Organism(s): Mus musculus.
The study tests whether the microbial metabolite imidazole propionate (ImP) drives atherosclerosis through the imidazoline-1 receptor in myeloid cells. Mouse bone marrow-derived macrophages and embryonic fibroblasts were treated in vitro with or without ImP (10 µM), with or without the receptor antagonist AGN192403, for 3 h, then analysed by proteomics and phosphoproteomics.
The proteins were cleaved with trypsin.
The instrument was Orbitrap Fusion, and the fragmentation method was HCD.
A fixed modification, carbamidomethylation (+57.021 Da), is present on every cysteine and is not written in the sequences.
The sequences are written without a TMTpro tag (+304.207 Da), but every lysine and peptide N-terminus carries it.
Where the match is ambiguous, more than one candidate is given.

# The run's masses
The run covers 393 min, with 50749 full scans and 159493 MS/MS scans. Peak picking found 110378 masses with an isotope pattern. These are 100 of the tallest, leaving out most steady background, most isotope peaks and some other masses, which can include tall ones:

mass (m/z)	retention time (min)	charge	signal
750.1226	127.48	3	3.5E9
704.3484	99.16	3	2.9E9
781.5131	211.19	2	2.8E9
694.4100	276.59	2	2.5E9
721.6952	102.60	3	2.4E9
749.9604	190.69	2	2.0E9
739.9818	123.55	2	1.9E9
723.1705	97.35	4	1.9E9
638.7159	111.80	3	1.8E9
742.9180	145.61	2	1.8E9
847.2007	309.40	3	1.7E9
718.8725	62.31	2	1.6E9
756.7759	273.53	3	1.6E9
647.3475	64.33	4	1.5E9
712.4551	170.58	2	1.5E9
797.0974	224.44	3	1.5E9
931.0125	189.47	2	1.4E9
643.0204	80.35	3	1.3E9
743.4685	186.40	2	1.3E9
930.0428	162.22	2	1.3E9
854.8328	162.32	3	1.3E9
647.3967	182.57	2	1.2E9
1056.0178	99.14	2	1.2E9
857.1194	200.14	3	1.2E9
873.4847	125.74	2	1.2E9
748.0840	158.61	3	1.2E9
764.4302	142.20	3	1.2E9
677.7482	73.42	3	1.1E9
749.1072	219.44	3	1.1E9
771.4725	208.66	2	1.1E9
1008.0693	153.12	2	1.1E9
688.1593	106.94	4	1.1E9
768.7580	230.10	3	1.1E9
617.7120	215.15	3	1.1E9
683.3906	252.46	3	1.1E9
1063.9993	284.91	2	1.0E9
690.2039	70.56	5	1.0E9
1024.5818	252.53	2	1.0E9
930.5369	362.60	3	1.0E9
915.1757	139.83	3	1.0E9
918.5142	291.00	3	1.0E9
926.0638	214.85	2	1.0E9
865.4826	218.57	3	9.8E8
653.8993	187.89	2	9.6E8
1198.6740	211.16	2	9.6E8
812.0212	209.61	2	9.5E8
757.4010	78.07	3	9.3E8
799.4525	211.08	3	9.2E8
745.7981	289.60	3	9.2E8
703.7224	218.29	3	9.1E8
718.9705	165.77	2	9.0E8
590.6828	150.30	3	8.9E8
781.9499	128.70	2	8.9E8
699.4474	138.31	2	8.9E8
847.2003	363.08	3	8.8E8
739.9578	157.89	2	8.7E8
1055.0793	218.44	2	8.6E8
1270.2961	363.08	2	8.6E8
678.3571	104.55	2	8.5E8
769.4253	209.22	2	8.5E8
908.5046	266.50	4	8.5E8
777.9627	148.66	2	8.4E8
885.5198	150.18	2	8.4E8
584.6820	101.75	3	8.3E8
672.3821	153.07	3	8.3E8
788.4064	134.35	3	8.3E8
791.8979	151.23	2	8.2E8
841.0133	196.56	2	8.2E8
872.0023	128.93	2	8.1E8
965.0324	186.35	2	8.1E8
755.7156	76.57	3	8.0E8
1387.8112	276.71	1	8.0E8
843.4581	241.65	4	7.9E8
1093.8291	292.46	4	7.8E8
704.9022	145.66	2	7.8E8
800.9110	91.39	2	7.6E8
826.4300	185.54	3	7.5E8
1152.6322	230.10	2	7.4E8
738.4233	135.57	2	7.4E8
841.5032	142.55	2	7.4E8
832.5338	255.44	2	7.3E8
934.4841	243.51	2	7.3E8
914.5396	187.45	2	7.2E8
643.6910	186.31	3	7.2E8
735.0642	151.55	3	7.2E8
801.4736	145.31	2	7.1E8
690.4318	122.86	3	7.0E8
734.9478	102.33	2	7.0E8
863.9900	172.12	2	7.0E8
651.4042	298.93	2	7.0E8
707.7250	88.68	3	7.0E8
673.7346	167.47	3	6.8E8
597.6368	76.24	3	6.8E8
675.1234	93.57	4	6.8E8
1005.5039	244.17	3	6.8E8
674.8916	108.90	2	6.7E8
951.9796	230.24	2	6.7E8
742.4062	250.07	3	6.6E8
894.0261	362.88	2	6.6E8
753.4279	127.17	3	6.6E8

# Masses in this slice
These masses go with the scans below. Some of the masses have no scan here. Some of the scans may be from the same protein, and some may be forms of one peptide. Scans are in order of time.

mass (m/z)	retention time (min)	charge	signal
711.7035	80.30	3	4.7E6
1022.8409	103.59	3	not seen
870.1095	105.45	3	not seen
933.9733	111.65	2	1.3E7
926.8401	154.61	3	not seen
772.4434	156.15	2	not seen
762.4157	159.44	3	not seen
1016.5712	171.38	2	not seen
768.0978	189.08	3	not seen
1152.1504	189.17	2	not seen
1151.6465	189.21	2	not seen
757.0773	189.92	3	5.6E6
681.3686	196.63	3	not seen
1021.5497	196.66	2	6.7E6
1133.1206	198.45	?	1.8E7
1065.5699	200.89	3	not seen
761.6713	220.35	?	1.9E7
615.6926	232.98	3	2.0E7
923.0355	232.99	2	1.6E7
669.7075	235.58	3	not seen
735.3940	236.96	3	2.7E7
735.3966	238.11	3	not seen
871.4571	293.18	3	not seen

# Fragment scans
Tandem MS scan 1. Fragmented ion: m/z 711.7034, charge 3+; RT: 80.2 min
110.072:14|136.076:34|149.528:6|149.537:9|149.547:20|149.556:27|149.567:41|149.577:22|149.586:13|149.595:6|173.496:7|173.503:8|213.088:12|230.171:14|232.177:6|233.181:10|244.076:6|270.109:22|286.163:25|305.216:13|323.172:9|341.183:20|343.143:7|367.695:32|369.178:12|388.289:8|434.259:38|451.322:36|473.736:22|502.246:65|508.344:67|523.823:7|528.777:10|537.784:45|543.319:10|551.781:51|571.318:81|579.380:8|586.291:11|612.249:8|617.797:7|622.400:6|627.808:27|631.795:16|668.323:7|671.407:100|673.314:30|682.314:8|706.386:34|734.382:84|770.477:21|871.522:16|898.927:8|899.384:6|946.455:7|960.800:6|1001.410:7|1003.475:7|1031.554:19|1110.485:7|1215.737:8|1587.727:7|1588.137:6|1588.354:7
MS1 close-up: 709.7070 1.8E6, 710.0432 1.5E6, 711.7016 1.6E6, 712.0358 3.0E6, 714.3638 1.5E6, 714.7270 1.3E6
Labelled peaks:
m/z 451.322: y1 +K
m/z 508.344: y2 +G
m/z 671.407: y3 +Y
m/z 770.477: y4 +V
m/z 871.522: y5 +T
m/z 1031.554: y6 +C
m/z 434.259: b1 +E
m/z 571.318: b2 +H
m/z 286.163: b2²⁺
m/z 734.382: b3 +Y
m/z 367.695: b3²⁺
m/z 946.455: b5 +PN[Deamidated]
m/z 473.736: b5²⁺
m/z 1003.475: b6 +G
m/z 502.246: b6²⁺
m/z 551.781: b7²⁺ +V
m/z 631.795: b8²⁺ +C
m/z 682.314: b9²⁺ +T
m/z 673.314: b9-H2O²⁺
m/z 543.319: a2
m/z 706.386: a3
m/z 213.088: internal PN[Deamidated]
m/z 270.109: internal PN[Deamidated]G
m/z 369.178: internal PN[Deamidated]GV
m/z 110.072: imm H
m/z 136.076: imm Y
m/z 305.216: cleaved tag
Putative peptide: EHYPN[Deamidated]GVCTVYGK (prob. 95%)
Source protein: F-actin-capping protein subunit alpha-2 (Capza2, P47754)

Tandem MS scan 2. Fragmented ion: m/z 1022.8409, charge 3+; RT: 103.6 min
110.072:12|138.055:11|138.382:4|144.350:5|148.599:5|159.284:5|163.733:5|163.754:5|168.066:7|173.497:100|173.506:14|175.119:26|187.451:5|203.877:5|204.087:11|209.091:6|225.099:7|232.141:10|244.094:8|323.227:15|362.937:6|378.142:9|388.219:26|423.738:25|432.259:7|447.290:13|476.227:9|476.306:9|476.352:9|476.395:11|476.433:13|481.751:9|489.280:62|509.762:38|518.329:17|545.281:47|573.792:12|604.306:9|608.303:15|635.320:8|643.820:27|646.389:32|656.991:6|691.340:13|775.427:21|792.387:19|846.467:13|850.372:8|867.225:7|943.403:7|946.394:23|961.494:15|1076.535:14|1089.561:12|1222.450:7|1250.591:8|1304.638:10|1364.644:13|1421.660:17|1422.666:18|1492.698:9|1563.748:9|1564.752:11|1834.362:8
Labelled peaks:
m/z 175.119: y1 +R
m/z 232.141: y2 +G
m/z 432.259: y4 +SI
m/z 489.280: y5 +G
m/z 604.306: y6 +N[Deamidated]
m/z 691.340: y7 +S
m/z 792.387: y8 +T
m/z 1076.535: y11 +GQV
m/z 1250.591: y13 +SS
m/z 1364.644: y15 +GG
m/z 1421.660: y16 +G
m/z 1492.698: y17 +A
m/z 1563.748: y18 +A
m/z 447.290: b2 +AA
m/z 518.329: b3 +A
m/z 646.389: b4 +Q
m/z 775.427: b5 +E
m/z 846.467: b6 +A
m/z 961.494: b7 +D
m/z 1089.561: b9 +GA
m/z 1304.638: b12 +GSA
m/z 244.094: internal ADG
m/z 1422.666: y16+i
m/z 1564.752: y18+i
Putative peptide: AAAQEADGAGSAVVAAGGGSSGQVTSN[Deamidated]GSIGR as its M+1 isotope (prob. 90%)
Source protein: Putative lipid scramblase CLPTM1 (Clptm1, Q8VBZ3)

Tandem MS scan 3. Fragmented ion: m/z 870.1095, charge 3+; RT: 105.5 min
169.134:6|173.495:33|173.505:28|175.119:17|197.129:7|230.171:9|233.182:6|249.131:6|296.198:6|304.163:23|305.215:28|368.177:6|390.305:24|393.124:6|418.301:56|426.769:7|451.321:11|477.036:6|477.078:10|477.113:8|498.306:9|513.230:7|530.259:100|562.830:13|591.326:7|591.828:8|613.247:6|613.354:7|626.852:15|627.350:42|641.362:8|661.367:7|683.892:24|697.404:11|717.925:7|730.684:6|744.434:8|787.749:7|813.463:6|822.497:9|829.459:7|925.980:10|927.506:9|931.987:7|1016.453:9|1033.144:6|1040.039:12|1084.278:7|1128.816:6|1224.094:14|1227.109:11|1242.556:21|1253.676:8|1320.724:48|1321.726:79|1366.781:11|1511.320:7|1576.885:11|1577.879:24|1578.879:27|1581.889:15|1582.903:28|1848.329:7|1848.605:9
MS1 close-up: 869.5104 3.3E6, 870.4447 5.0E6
Labelled peaks:
m/z 175.119: y1 +R
m/z 304.163: y2 +E
m/z 530.259: y4 +PE
m/z 1016.453: y8
m/z 1242.556: y10 +PE
m/z 498.306: b3²⁺ +KEE
m/z 562.830: b4²⁺ +E
m/z 627.350: b5²⁺ +E
m/z 1366.781: b6 +L
m/z 683.892: b6²⁺
m/z 925.980: b10²⁺
m/z 1040.039: b12²⁺ +LD
m/z 513.230: y4-NH3
m/z 305.215: cleaved tag
Putative peptide: KEEEELPEEELDPEER (prob. 99%)
Source protein: AT-rich interactive domain-containing protein 4A (Arid4a, F8VPQ2)

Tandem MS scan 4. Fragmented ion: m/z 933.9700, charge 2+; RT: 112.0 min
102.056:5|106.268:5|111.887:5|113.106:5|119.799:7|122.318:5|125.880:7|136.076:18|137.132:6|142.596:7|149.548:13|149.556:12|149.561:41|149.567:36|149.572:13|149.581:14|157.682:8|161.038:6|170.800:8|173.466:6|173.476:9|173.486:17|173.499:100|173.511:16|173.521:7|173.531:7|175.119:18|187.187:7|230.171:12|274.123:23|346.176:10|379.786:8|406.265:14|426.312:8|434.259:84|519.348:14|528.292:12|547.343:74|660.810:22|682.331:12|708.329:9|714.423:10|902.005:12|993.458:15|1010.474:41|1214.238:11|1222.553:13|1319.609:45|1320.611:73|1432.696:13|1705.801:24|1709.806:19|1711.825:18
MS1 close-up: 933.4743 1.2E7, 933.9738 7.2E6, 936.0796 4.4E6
Labelled peaks: no ion series assigned
Putative peptide: no peptide assigned
Some peaks fit a peptide that may have been co-isolated: ELPPDQAEYCIAR, 2+, precursor 933.47. Ions: y1 175.119, b2 547.343, y5 682.331, y8 1010.474, y10 1222.553, y11 1319.609, y12 1432.696

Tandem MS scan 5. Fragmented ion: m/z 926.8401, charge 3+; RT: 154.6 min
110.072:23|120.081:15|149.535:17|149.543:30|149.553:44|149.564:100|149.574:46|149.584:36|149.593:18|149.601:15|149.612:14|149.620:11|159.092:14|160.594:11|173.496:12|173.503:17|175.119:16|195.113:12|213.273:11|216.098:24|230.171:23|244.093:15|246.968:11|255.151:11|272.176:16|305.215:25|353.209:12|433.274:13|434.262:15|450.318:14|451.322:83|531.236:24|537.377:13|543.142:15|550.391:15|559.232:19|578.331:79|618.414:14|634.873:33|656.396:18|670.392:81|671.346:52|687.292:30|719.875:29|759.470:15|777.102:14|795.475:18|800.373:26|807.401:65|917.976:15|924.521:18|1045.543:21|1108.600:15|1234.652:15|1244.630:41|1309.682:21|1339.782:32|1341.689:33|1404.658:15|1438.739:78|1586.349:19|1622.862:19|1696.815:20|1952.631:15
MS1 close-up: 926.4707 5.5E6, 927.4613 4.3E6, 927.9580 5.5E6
Labelled peaks:
m/z 175.119: y1 +R
m/z 1244.630: y10
m/z 1341.689: y11 +P
m/z 671.346: y11²⁺
m/z 1438.739: y12 +P
m/z 719.875: y12²⁺
m/z 1622.862: y14 +LA
m/z 578.331: b5²⁺
m/z 634.873: b6²⁺ +L
m/z 1339.782: b7 +A
m/z 670.392: b7²⁺
m/z 305.215: cleaved tag
Putative peptide: SSEKDLAPPPEECLQLISR as its M+1 isotope (prob. 90%)
Source protein: Nuclear pore complex protein Nup88 (Nup88, Q8CEC0)

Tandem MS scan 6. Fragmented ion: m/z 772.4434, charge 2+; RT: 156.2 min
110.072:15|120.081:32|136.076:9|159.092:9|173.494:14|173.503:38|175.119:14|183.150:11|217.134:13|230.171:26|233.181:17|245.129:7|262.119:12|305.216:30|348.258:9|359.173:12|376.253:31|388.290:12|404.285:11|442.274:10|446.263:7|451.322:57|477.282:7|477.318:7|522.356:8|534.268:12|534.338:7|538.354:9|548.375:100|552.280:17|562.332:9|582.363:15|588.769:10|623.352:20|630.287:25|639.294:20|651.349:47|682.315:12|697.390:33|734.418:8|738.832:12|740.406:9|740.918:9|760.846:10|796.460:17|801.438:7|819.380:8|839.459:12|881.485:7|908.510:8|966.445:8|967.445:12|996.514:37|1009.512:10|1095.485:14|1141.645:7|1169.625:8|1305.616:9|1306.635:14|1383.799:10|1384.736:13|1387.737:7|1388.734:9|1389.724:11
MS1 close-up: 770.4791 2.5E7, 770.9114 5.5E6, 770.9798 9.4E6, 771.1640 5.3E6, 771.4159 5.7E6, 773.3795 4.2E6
Labelled peaks:
m/z 451.322: y1 +K
m/z 548.375: y2 +P
m/z 376.253: b1 +A
m/z 562.332: b2 +W
m/z 734.418: b4 +AT
m/z 881.485: b5 +F
m/z 996.514: b6 +D
m/z 348.258: a1
m/z 534.338: a2
m/z 359.173: internal WAT
m/z 120.081: imm F
m/z 159.092: imm W
m/z 305.216: cleaved tag
Putative peptide: AWATFDPK (prob. 99%)
Source protein: CST complex subunit CTC1 (Ctc1, Q5SUQ9)

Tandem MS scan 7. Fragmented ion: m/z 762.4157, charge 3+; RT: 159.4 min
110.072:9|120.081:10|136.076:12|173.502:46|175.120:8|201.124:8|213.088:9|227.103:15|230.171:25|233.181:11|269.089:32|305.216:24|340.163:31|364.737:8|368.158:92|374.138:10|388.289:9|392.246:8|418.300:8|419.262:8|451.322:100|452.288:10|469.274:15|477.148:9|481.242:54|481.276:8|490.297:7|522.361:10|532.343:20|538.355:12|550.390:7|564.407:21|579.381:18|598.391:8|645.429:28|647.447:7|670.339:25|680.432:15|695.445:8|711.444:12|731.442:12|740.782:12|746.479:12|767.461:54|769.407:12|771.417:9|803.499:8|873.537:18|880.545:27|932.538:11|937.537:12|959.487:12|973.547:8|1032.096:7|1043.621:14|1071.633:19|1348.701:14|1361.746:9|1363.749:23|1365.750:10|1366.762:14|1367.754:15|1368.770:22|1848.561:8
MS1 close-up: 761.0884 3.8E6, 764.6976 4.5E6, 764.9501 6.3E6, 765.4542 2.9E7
Labelled peaks:
m/z 451.322: y1 +K
m/z 564.407: y2 +I
m/z 711.444: y3 +M[Oxidation]
m/z 937.537: y5 +PE
m/z 469.274: y5²⁺
m/z 419.262: b1 +N
m/z 532.343: b2 +L
m/z 645.429: b3 +L
m/z 746.479: b4 +T
m/z 803.499: b5 +G
m/z 932.538: b6 +E
m/z 1348.701: b10
m/z 647.447: y3-CH4SO
m/z 873.537: y5-CH4SO
m/z 374.138: internal PEM[Oxidation]
m/z 305.216: cleaved tag
Putative peptide: NLLTGETEADPEM[Oxidation]IK (prob. 90%)
Source protein: Putative lipid scramblase CLPTM1 (Clptm1, Q8VBZ3)

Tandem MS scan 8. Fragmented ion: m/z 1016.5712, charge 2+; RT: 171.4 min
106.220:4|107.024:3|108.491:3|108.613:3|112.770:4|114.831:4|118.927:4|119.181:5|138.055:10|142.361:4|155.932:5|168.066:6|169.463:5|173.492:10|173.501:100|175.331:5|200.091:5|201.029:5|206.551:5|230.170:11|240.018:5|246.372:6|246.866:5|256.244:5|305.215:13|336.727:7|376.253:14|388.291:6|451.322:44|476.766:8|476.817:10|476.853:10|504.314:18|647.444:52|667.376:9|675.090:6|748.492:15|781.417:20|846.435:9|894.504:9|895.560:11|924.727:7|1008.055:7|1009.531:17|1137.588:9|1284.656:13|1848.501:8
Labelled peaks:
m/z 451.322: y1 +K
m/z 647.444: y3 +PV
m/z 748.492: y4 +T
m/z 895.560: y5 +F
m/z 376.253: b1 +A
m/z 504.314: b2 +Q
m/z 667.376: b3 +Y
m/z 781.417: b4 +N
m/z 894.504: b5 +L
m/z 1009.531: b6 +D
m/z 1137.588: b7 +Q
m/z 1284.656: b8 +F
m/z 1008.055: prec-NH3²⁺
m/z 305.215: cleaved tag
Putative peptide: AQYNLDQFTPVK (prob. 99%)
Source protein: F-actin-capping protein subunit alpha-2 (Capza2, P47754)

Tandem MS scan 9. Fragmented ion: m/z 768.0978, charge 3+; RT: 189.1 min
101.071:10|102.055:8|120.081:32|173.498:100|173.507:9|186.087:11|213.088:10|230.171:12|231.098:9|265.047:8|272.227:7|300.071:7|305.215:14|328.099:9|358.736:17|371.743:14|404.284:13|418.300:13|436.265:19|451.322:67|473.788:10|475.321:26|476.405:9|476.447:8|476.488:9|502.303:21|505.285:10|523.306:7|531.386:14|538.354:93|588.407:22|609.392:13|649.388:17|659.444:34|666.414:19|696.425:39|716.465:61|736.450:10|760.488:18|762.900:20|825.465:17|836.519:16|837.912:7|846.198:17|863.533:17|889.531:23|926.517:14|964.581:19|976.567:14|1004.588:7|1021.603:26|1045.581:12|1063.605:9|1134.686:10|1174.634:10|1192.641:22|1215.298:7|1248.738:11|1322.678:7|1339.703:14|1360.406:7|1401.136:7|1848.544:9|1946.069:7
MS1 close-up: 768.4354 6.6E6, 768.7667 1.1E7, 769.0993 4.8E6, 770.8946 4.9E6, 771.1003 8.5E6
Labelled peaks:
m/z 451.322: y1 +K
m/z 538.354: y2 +S
m/z 609.392: y3 +A
m/z 696.425: y4 +S
m/z 825.465: y5 +E
m/z 926.517: y6 +T
m/z 404.284: b1 +V
m/z 475.321: b2 +A
m/z 588.407: b3 +L
m/z 716.465: b4 +Q
m/z 863.533: b5 +F
m/z 964.581: b6 +T
m/z 1021.603: b7 +G
m/z 1134.686: b8 +L
m/z 1248.738: b10 +GG
m/z 186.087: internal GQ
m/z 213.088: internal TE-H2O
m/z 231.098: internal TE
m/z 101.071: imm Q
m/z 102.055: imm E
m/z 120.081: imm F
m/z 305.215: cleaved tag
Putative peptide: VALQFTGLGGQTESASK (prob. 99%)
Source protein: CST complex subunit CTC1 (Ctc1, Q5SUQ9)

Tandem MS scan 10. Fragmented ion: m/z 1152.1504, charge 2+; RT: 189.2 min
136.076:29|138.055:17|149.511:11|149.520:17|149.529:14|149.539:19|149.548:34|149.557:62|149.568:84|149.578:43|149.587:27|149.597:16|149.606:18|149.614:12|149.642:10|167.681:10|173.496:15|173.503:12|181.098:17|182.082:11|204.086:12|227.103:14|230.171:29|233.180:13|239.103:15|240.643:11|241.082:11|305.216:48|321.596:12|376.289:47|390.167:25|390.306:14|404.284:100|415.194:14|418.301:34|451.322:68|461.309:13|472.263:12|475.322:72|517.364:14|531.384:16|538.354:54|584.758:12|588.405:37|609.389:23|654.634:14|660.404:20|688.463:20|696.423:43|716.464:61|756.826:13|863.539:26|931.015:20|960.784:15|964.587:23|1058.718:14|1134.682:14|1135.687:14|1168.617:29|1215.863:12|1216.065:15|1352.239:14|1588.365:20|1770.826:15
Labelled peaks:
m/z 451.322: y1 +K
m/z 538.354: y2 +S
m/z 609.389: y3 +A
m/z 696.423: y4 +S
m/z 1168.617: y9
m/z 404.284: b1 +V
m/z 475.322: b2 +A
m/z 588.405: b3 +L
m/z 716.464: b4 +Q
m/z 863.539: b5 +F
m/z 964.587: b6 +T
m/z 1134.682: b8 +GL
m/z 376.289: a1
m/z 305.216: cleaved tag
m/z 1135.687: b8+i
Putative peptide: VALQFTGLGGQTESASK as its M+1 isotope (prob. 99%)
Source protein: CST complex subunit CTC1 (Ctc1, Q5SUQ9)

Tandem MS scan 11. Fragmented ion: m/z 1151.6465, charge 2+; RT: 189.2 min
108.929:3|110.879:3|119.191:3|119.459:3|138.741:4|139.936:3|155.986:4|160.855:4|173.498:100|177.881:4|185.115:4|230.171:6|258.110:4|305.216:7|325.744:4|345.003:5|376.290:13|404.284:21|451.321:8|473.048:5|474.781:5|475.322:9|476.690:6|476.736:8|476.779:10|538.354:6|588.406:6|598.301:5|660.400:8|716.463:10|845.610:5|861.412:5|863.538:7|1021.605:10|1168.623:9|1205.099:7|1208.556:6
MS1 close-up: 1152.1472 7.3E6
The same neutral mass as scan 9, at another charge and at about the same time. The peaks in common include scan 9's b1, b2, b3, b4, b5, b7, y1 and y2.
Labelled peaks:
m/z 451.321: y1 +K
m/z 538.354: y2 +S
m/z 1168.623: y9
m/z 404.284: b1 +V
m/z 475.322: b2 +A
m/z 588.406: b3 +L
m/z 716.463: b4 +Q
m/z 863.538: b5 +F
m/z 1021.605: b7 +TG
m/z 376.290: a1
m/z 305.216: cleaved tag
Putative peptide: VALQFTGLGGQTESASK (prob. 99%)
Source protein: CST complex subunit CTC1 (Ctc1, Q5SUQ9)

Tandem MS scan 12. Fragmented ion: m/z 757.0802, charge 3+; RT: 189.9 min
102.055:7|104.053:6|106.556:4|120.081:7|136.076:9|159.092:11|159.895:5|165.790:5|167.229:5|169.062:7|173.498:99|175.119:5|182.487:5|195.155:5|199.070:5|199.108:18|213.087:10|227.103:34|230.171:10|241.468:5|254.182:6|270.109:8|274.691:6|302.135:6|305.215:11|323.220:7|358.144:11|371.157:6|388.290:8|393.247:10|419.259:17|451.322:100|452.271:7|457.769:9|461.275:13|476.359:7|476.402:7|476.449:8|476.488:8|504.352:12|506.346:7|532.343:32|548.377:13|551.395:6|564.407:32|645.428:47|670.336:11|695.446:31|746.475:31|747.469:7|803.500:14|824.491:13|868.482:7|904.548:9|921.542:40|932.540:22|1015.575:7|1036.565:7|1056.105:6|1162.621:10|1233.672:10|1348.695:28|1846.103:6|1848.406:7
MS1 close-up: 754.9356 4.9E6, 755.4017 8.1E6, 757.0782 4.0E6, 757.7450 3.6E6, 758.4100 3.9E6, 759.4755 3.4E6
Compared with scan 7, this peptide measures about 16.01 Da lighter. Recurring here: scan 7's b2, b3, b4, b5, b6, b10, y1 and y2. Moved by the same mass, divided by the ion's charge: that scan's y3 to 695.446, y5 to 921.542, y5²⁺ to 461.275.
Labelled peaks:
m/z 451.322: y1 +K
m/z 564.407: y2 +I
m/z 695.446: y3 +M
m/z 824.491: y4 +E
m/z 921.542: y5 +P
m/z 461.275: y5²⁺
m/z 1036.565: y6 +D
m/z 419.259: b1 +N
m/z 532.343: b2 +L
m/z 645.428: b3 +L
m/z 746.475: b4 +T
m/z 803.500: b5 +G
m/z 932.540: b6 +E
m/z 1162.621: b8 +TE
m/z 1233.672: b9 +A
m/z 1348.695: b10 +D
m/z 452.271: y5-H2O²⁺
m/z 1015.575: b7-H2O
m/z 504.352: a2
m/z 904.548: a6
m/z 199.108: internal PE-CO
m/z 213.087: internal DP
m/z 227.103: internal PE
m/z 302.135: internal TEA
m/z 358.144: internal PEM
m/z 102.055: imm E
m/z 104.053: imm M
m/z 305.215: cleaved tag
Putative peptide: NLLTGETEADPEMIK (prob. 99%)
Source protein: Putative lipid scramblase CLPTM1 (Clptm1, Q8VBZ3)

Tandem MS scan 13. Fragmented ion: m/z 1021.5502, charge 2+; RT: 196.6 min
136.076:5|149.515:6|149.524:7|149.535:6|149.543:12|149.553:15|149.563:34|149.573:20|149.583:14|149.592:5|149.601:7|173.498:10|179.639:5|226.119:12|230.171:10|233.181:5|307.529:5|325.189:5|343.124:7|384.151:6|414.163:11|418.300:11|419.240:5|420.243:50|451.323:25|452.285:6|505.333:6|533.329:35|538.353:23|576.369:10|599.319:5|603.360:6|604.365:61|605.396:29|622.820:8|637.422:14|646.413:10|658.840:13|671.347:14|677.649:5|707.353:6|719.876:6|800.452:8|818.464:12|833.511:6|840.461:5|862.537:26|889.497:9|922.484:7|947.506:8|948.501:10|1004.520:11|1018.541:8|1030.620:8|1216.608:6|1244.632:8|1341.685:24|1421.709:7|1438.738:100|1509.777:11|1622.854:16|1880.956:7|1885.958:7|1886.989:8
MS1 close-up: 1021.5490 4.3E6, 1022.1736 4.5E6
Labelled peaks:
m/z 889.497: y7
m/z 1018.541: y8 +E
m/z 1244.632: y10 +PE
m/z 622.820: y10²⁺
m/z 1341.685: y11 +P
m/z 671.347: y11²⁺
m/z 1438.738: y12 +P
m/z 719.876: y12²⁺
m/z 1509.777: y13 +A
m/z 1622.854: y14 +L
m/z 420.243: b1 +D
m/z 533.329: b2 +L
m/z 604.365: b3 +A
m/z 1421.709: y12-NH3
m/z 505.333: a2
m/z 576.369: a3
Putative peptide: DLAPPPEECLQLISR (prob. 99%)
Source protein: Nuclear pore complex protein Nup88 (Nup88, Q8CEC0)

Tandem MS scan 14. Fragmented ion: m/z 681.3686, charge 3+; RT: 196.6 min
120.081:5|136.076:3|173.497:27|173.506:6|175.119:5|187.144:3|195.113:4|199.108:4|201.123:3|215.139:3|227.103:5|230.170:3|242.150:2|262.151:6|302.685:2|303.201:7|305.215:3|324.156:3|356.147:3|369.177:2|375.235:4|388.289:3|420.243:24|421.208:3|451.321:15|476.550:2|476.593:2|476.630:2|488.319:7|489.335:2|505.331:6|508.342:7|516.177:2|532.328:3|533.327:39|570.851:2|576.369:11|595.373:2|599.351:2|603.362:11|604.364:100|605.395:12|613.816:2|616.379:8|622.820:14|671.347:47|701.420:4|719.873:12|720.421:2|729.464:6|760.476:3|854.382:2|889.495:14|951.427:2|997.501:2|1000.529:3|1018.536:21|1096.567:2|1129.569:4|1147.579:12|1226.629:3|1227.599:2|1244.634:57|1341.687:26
The same neutral mass as scan 13, in a different charge state and at about the same time. The peaks in common include scan 13's b3, y7, y8, y10, y10²⁺, y11, y11²⁺ and y12²⁺.
Labelled peaks:
m/z 175.119: y1 +R
m/z 262.151: y2 +S
m/z 375.235: y3 +I
m/z 488.319: y4 +L
m/z 616.379: y5 +Q
m/z 729.464: y6 +L
m/z 889.495: y7 +C
m/z 1018.536: y8 +E
m/z 1147.579: y9 +E
m/z 1244.634: y10 +P
m/z 622.820: y10²⁺
m/z 1341.687: y11 +P
m/z 671.347: y11²⁺
m/z 719.873: y12²⁺ +P
m/z 420.243: b1 +D
m/z 533.327: b2 +L
m/z 604.364: b3 +A
m/z 701.420: b4 +P
m/z 599.351: y5-NH3
m/z 1000.529: y8-H2O
m/z 1129.569: y9-H2O
m/z 1226.629: y10-H2O
m/z 1227.599: y10-NH3
m/z 613.816: y10-H2O²⁺
m/z 505.331: a2
m/z 576.369: a3
m/z 195.113: internal PP
m/z 199.108: internal PE-CO
m/z 201.123: internal IS
m/z 227.103: internal PE
m/z 242.150: internal LQ
m/z 324.156: internal PPE
m/z 356.147: internal PEE
m/z 421.208: internal PPPE
m/z 516.177: internal PEEC
m/z 305.215: cleaved tag
Putative peptide: DLAPPPEECLQLISR (prob. 99%)
Source protein: Nuclear pore complex protein Nup88 (Nup88, Q8CEC0)

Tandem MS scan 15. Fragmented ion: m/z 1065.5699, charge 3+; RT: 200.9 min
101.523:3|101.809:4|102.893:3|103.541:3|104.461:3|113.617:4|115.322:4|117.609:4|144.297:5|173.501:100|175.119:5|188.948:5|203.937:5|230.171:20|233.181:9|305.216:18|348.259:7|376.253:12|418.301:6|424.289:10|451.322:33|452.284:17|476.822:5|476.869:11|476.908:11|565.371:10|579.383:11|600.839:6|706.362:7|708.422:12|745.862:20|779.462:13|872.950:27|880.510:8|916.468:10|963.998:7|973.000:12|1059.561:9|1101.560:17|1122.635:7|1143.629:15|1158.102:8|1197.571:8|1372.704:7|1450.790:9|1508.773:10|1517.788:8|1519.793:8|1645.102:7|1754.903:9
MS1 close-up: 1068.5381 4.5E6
Labelled peaks:
m/z 451.322: y1 +K
m/z 579.383: y2 +Q
m/z 708.422: y3 +E
m/z 779.462: y4 +A
m/z 880.510: y5 +T
m/z 1122.635: y7 +EL
m/z 452.284: b1 +F
m/z 565.371: b2 +L
m/z 1197.571: b8
m/z 872.950: b10²⁺ +KD
m/z 916.468: b11²⁺ +S
m/z 973.000: b12²⁺ +L
m/z 1101.560: b14²⁺ +QE
m/z 1158.102: b15²⁺ +L
m/z 1372.704: b19²⁺
m/z 963.998: b12-H2O²⁺
m/z 424.289: a1
m/z 1059.561: prec-H2O³⁺
m/z 305.216: cleaved tag
Putative peptide: FLGSDEEDKDSLQELTAEQK (prob. 99%)
Source protein: Nuclear pore complex protein Nup88 (Nup88, Q8CEC0)

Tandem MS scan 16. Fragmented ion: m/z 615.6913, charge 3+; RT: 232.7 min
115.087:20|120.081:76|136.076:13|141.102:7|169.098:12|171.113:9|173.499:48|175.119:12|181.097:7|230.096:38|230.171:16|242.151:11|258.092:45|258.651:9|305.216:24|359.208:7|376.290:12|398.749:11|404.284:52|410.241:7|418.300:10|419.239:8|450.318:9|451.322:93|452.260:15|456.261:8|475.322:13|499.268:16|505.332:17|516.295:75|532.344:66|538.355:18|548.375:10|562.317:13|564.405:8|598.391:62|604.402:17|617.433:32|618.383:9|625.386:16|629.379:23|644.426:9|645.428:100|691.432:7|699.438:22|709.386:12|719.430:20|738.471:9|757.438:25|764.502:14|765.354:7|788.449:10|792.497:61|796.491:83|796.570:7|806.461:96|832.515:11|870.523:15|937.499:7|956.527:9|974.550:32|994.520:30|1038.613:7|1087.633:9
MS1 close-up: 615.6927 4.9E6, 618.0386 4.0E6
Labelled peaks:
m/z 451.322: y1 +K
m/z 598.391: y2 +F
m/z 699.438: y3 +T
m/z 796.491: y4 +P
m/z 398.749: y4²⁺
m/z 956.527: y5 +C
m/z 404.284: b1 +V
m/z 475.322: b2 +A
m/z 532.344: b3 +G
m/z 645.428: b4 +I
m/z 792.497: b5 +F
m/z 376.290: a1
m/z 617.433: a4
m/z 764.502: a5
m/z 171.113: internal GI
m/z 230.096: internal PC-CO
m/z 242.151: internal AGI
m/z 258.092: internal PC
m/z 120.081: imm F
m/z 305.216: cleaved tag
Putative peptide: VAGIFPCPTFK (prob. 99%)
Source protein: Putative lipid scramblase CLPTM1 (Clptm1, Q8VBZ3)
Further peaks fit a co-eluting peptide: VTVSDPALQIPPFR, 3+, precursor 615.36. Ions: y1 175.119, y3 419.239, b2 505.332, y4 516.295, b3 604.402, y5 629.379, b4 691.432, y6 757.438, b5 806.461, y7 870.523, b7 974.550, y9 1038.613, b8 1087.633

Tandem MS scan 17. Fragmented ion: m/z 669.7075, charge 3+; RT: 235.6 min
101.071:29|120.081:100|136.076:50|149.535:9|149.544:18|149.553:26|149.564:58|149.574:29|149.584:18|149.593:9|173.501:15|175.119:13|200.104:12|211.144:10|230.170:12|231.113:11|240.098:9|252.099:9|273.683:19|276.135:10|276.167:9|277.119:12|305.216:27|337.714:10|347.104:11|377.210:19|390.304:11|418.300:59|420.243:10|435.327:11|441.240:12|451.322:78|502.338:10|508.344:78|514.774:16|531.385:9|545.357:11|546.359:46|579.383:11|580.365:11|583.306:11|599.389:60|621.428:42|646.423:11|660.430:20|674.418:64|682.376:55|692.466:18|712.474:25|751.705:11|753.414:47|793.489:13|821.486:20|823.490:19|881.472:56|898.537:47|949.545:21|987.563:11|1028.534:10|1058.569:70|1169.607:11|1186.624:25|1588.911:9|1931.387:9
Labelled peaks:
m/z 175.119: y1 +R
m/z 276.167: y2 +T
m/z 502.338: y4 +LL
m/z 599.389: y5 +P
m/z 712.474: y6 +L
m/z 898.537: y8 +GE
m/z 1058.569: y9 +C
m/z 1186.624: y10 +Q
m/z 418.300: b1 +L
m/z 546.359: b2 +Q
m/z 674.418: b3 +Q
m/z 821.486: b4 +F
m/z 949.545: b5 +Q
m/z 1169.607: y10-NH3
m/z 390.304: a1
m/z 646.423: a3
m/z 793.489: a4
m/z 347.104: internal CGE
m/z 101.071: imm Q
m/z 120.081: imm F
m/z 305.216: cleaved tag
Putative peptide: LQQFQCGELPLLTR (prob. 99%)
Source protein: CST complex subunit CTC1 (Ctc1, Q5SUQ9)

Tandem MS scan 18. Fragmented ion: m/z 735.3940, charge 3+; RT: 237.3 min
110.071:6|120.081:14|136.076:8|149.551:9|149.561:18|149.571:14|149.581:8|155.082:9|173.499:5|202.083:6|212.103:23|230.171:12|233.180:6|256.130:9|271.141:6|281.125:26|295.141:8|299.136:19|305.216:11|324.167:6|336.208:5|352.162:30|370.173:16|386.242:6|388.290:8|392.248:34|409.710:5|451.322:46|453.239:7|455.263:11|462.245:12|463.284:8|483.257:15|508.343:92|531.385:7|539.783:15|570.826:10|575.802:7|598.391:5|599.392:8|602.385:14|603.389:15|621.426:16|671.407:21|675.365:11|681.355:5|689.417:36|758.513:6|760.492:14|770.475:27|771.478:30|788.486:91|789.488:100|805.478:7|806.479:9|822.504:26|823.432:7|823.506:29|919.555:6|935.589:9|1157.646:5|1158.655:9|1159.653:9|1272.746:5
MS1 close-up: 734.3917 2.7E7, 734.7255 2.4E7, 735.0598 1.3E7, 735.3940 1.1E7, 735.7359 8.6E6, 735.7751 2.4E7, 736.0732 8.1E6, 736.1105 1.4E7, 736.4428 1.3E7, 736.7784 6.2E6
Labelled peaks:
m/z 451.322: y1 +K
m/z 392.248: b1 +S
m/z 675.365: b4 +PEG
m/z 120.081: imm F
m/z 305.216: cleaved tag
Putative peptide: SPEGFLCSSIEELK (prob. 90%)
Source protein: PAN2-PAN3 deadenylation complex catalytic subunit Pan2 (Pan2, Q8BGF7)
Further peaks fit a co-eluting peptide: SPISVPGGSALISNLGK, 3+, precursor 735.78. Ions: y2 508.343, b3 602.385, y3 621.426, b4 689.417, b5 788.486, y5 822.504, y6 935.589, b10 1157.646

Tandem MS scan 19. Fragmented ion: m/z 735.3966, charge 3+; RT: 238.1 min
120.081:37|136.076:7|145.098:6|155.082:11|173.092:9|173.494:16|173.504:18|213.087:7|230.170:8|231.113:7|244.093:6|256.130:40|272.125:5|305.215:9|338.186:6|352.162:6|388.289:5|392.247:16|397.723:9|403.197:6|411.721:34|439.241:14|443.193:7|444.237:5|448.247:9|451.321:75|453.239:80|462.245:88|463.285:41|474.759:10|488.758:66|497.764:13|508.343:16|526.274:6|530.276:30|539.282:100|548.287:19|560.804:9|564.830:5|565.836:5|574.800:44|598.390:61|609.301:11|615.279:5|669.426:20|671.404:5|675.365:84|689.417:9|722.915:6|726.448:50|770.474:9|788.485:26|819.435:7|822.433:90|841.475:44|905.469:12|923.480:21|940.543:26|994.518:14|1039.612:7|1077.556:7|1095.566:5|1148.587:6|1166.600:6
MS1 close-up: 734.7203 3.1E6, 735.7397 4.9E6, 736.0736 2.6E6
The same precursor as scan 18. The peaks in common include scan 18's b1, b4 and y1.
Labelled peaks:
m/z 451.321: y1 +K
m/z 392.247: b1 +S
m/z 675.365: b4 +PEG
m/z 822.433: b5 +F
m/z 120.081: imm F
m/z 305.215: cleaved tag
Putative peptide: SPEGFLCSSIEELK (prob. 90%)
Source protein: PAN2-PAN3 deadenylation complex catalytic subunit Pan2 (Pan2, Q8BGF7)
Further peaks fit a co-eluting peptide: SAPDFTATAVVDGAFK, 3+, precursor 735.74. Ions: b2 463.285, y2 598.390, y3 669.426, y4 726.448, y5 841.475, b6 923.480, y6 940.543, b7 994.518, y7 1039.612, b8 1095.566, b9 1166.600

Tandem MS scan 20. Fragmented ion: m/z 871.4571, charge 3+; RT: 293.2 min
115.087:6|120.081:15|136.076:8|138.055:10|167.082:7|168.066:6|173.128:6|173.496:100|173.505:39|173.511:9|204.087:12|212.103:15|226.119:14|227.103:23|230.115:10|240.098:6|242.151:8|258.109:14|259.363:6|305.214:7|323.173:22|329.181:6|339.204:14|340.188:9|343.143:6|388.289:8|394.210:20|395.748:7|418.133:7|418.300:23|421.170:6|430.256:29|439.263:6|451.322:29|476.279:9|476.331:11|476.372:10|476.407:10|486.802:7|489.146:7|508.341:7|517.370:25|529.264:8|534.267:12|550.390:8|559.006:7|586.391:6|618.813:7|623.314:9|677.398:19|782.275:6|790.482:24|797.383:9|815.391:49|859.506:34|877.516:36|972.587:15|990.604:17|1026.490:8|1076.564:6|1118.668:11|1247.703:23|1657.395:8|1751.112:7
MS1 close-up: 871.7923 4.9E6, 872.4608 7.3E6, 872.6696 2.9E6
Labelled peaks:
m/z 815.391: y9
m/z 1026.490: y11 +PN
m/z 418.300: b1 +L
m/z 517.370: b2 +V
m/z 677.398: b3 +C
m/z 790.482: b4 +L
m/z 877.516: b5 +S
m/z 990.604: b6 +L
m/z 1118.668: b7 +Q
m/z 1247.703: b8 +E
m/z 797.383: y9-H2O
m/z 859.506: b5-H2O
m/z 972.587: b6-H2O
m/z 212.103: internal ASA-H2O
m/z 230.115: internal ASA
m/z 323.173: internal PPQ
m/z 329.181: internal SLQ
m/z 340.188: internal PEL
m/z 394.210: internal PPQA
m/z 534.267: internal PNPPQ
m/z 305.214: cleaved tag
Putative peptide: LVCLSLQEPELPNPPQASAASS (prob. 90%)
Source protein: CST complex subunit CTC1 (Ctc1, Q5SUQ9)

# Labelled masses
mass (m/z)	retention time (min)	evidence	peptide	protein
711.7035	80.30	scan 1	EHYPN[Deamidated]GVCTVYGK	Capza2
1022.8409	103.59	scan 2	AAAQEADGAGSAVVAAGGGSSGQVTSN[Deamidated]GSIGR as its M+1 isotope	Clptm1
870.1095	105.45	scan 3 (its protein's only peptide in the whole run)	KEEEELPEEELDPEER	Arid4a (rests on one peptide)
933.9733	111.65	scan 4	no label	-
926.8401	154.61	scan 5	SSEKDLAPPPEECLQLISR as its M+1 isotope	Nup88
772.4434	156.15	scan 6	AWATFDPK	Ctc1
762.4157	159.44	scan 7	NLLTGETEADPEM[Oxidation]IK	Clptm1
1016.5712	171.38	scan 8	AQYNLDQFTPVK	Capza2
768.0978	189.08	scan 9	VALQFTGLGGQTESASK	Ctc1
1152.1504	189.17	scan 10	VALQFTGLGGQTESASK as its M+1 isotope	Ctc1
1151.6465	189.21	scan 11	VALQFTGLGGQTESASK	Ctc1
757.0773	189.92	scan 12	NLLTGETEADPEMIK	Clptm1
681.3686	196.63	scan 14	DLAPPPEECLQLISR	Nup88
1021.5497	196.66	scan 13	DLAPPPEECLQLISR	Nup88
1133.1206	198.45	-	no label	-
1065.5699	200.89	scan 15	FLGSDEEDKDSLQELTAEQK	Nup88
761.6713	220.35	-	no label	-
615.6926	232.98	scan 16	VAGIFPCPTFK	Clptm1
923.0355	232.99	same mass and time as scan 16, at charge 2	VAGIFPCPTFK	Clptm1
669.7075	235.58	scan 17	LQQFQCGELPLLTR	Ctc1
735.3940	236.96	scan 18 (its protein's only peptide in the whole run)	SPEGFLCSSIEELK	Pan2 (rests on one peptide)
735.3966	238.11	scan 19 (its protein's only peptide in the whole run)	SPEGFLCSSIEELK	Pan2 (rests on one peptide)
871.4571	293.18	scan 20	LVCLSLQEPELPNPPQASAASS	Ctc1

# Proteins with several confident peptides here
- Scans 1 and 8: 2 peptides of F-actin-capping protein subunit alpha-2 (Capza2, P47754). These scans cover residues 55-66 and 134-146 of its 286 residues.
- Scans 2, 7, 12 and 16: 3 peptides of Putative lipid scramblase CLPTM1 (Clptm1, Q8VBZ3). These scans cover residues 2-33, 210-224 and 448-458 of its 664 residues.
- Scans 5, 13, 14 and 15: 3 peptides of Nuclear pore complex protein Nup88 (Nup88, Q8CEC0). These scans cover residues 428-447 and 555-573 of its 753 residues.
- Scans 6, 9, 10, 11, 17 and 20: 4 peptides of CST complex subunit CTC1 (Ctc1, Q5SUQ9). These scans cover residues 561-568, 1112-1128, 1171-1184 and 1191-1212 of its 1212 residues.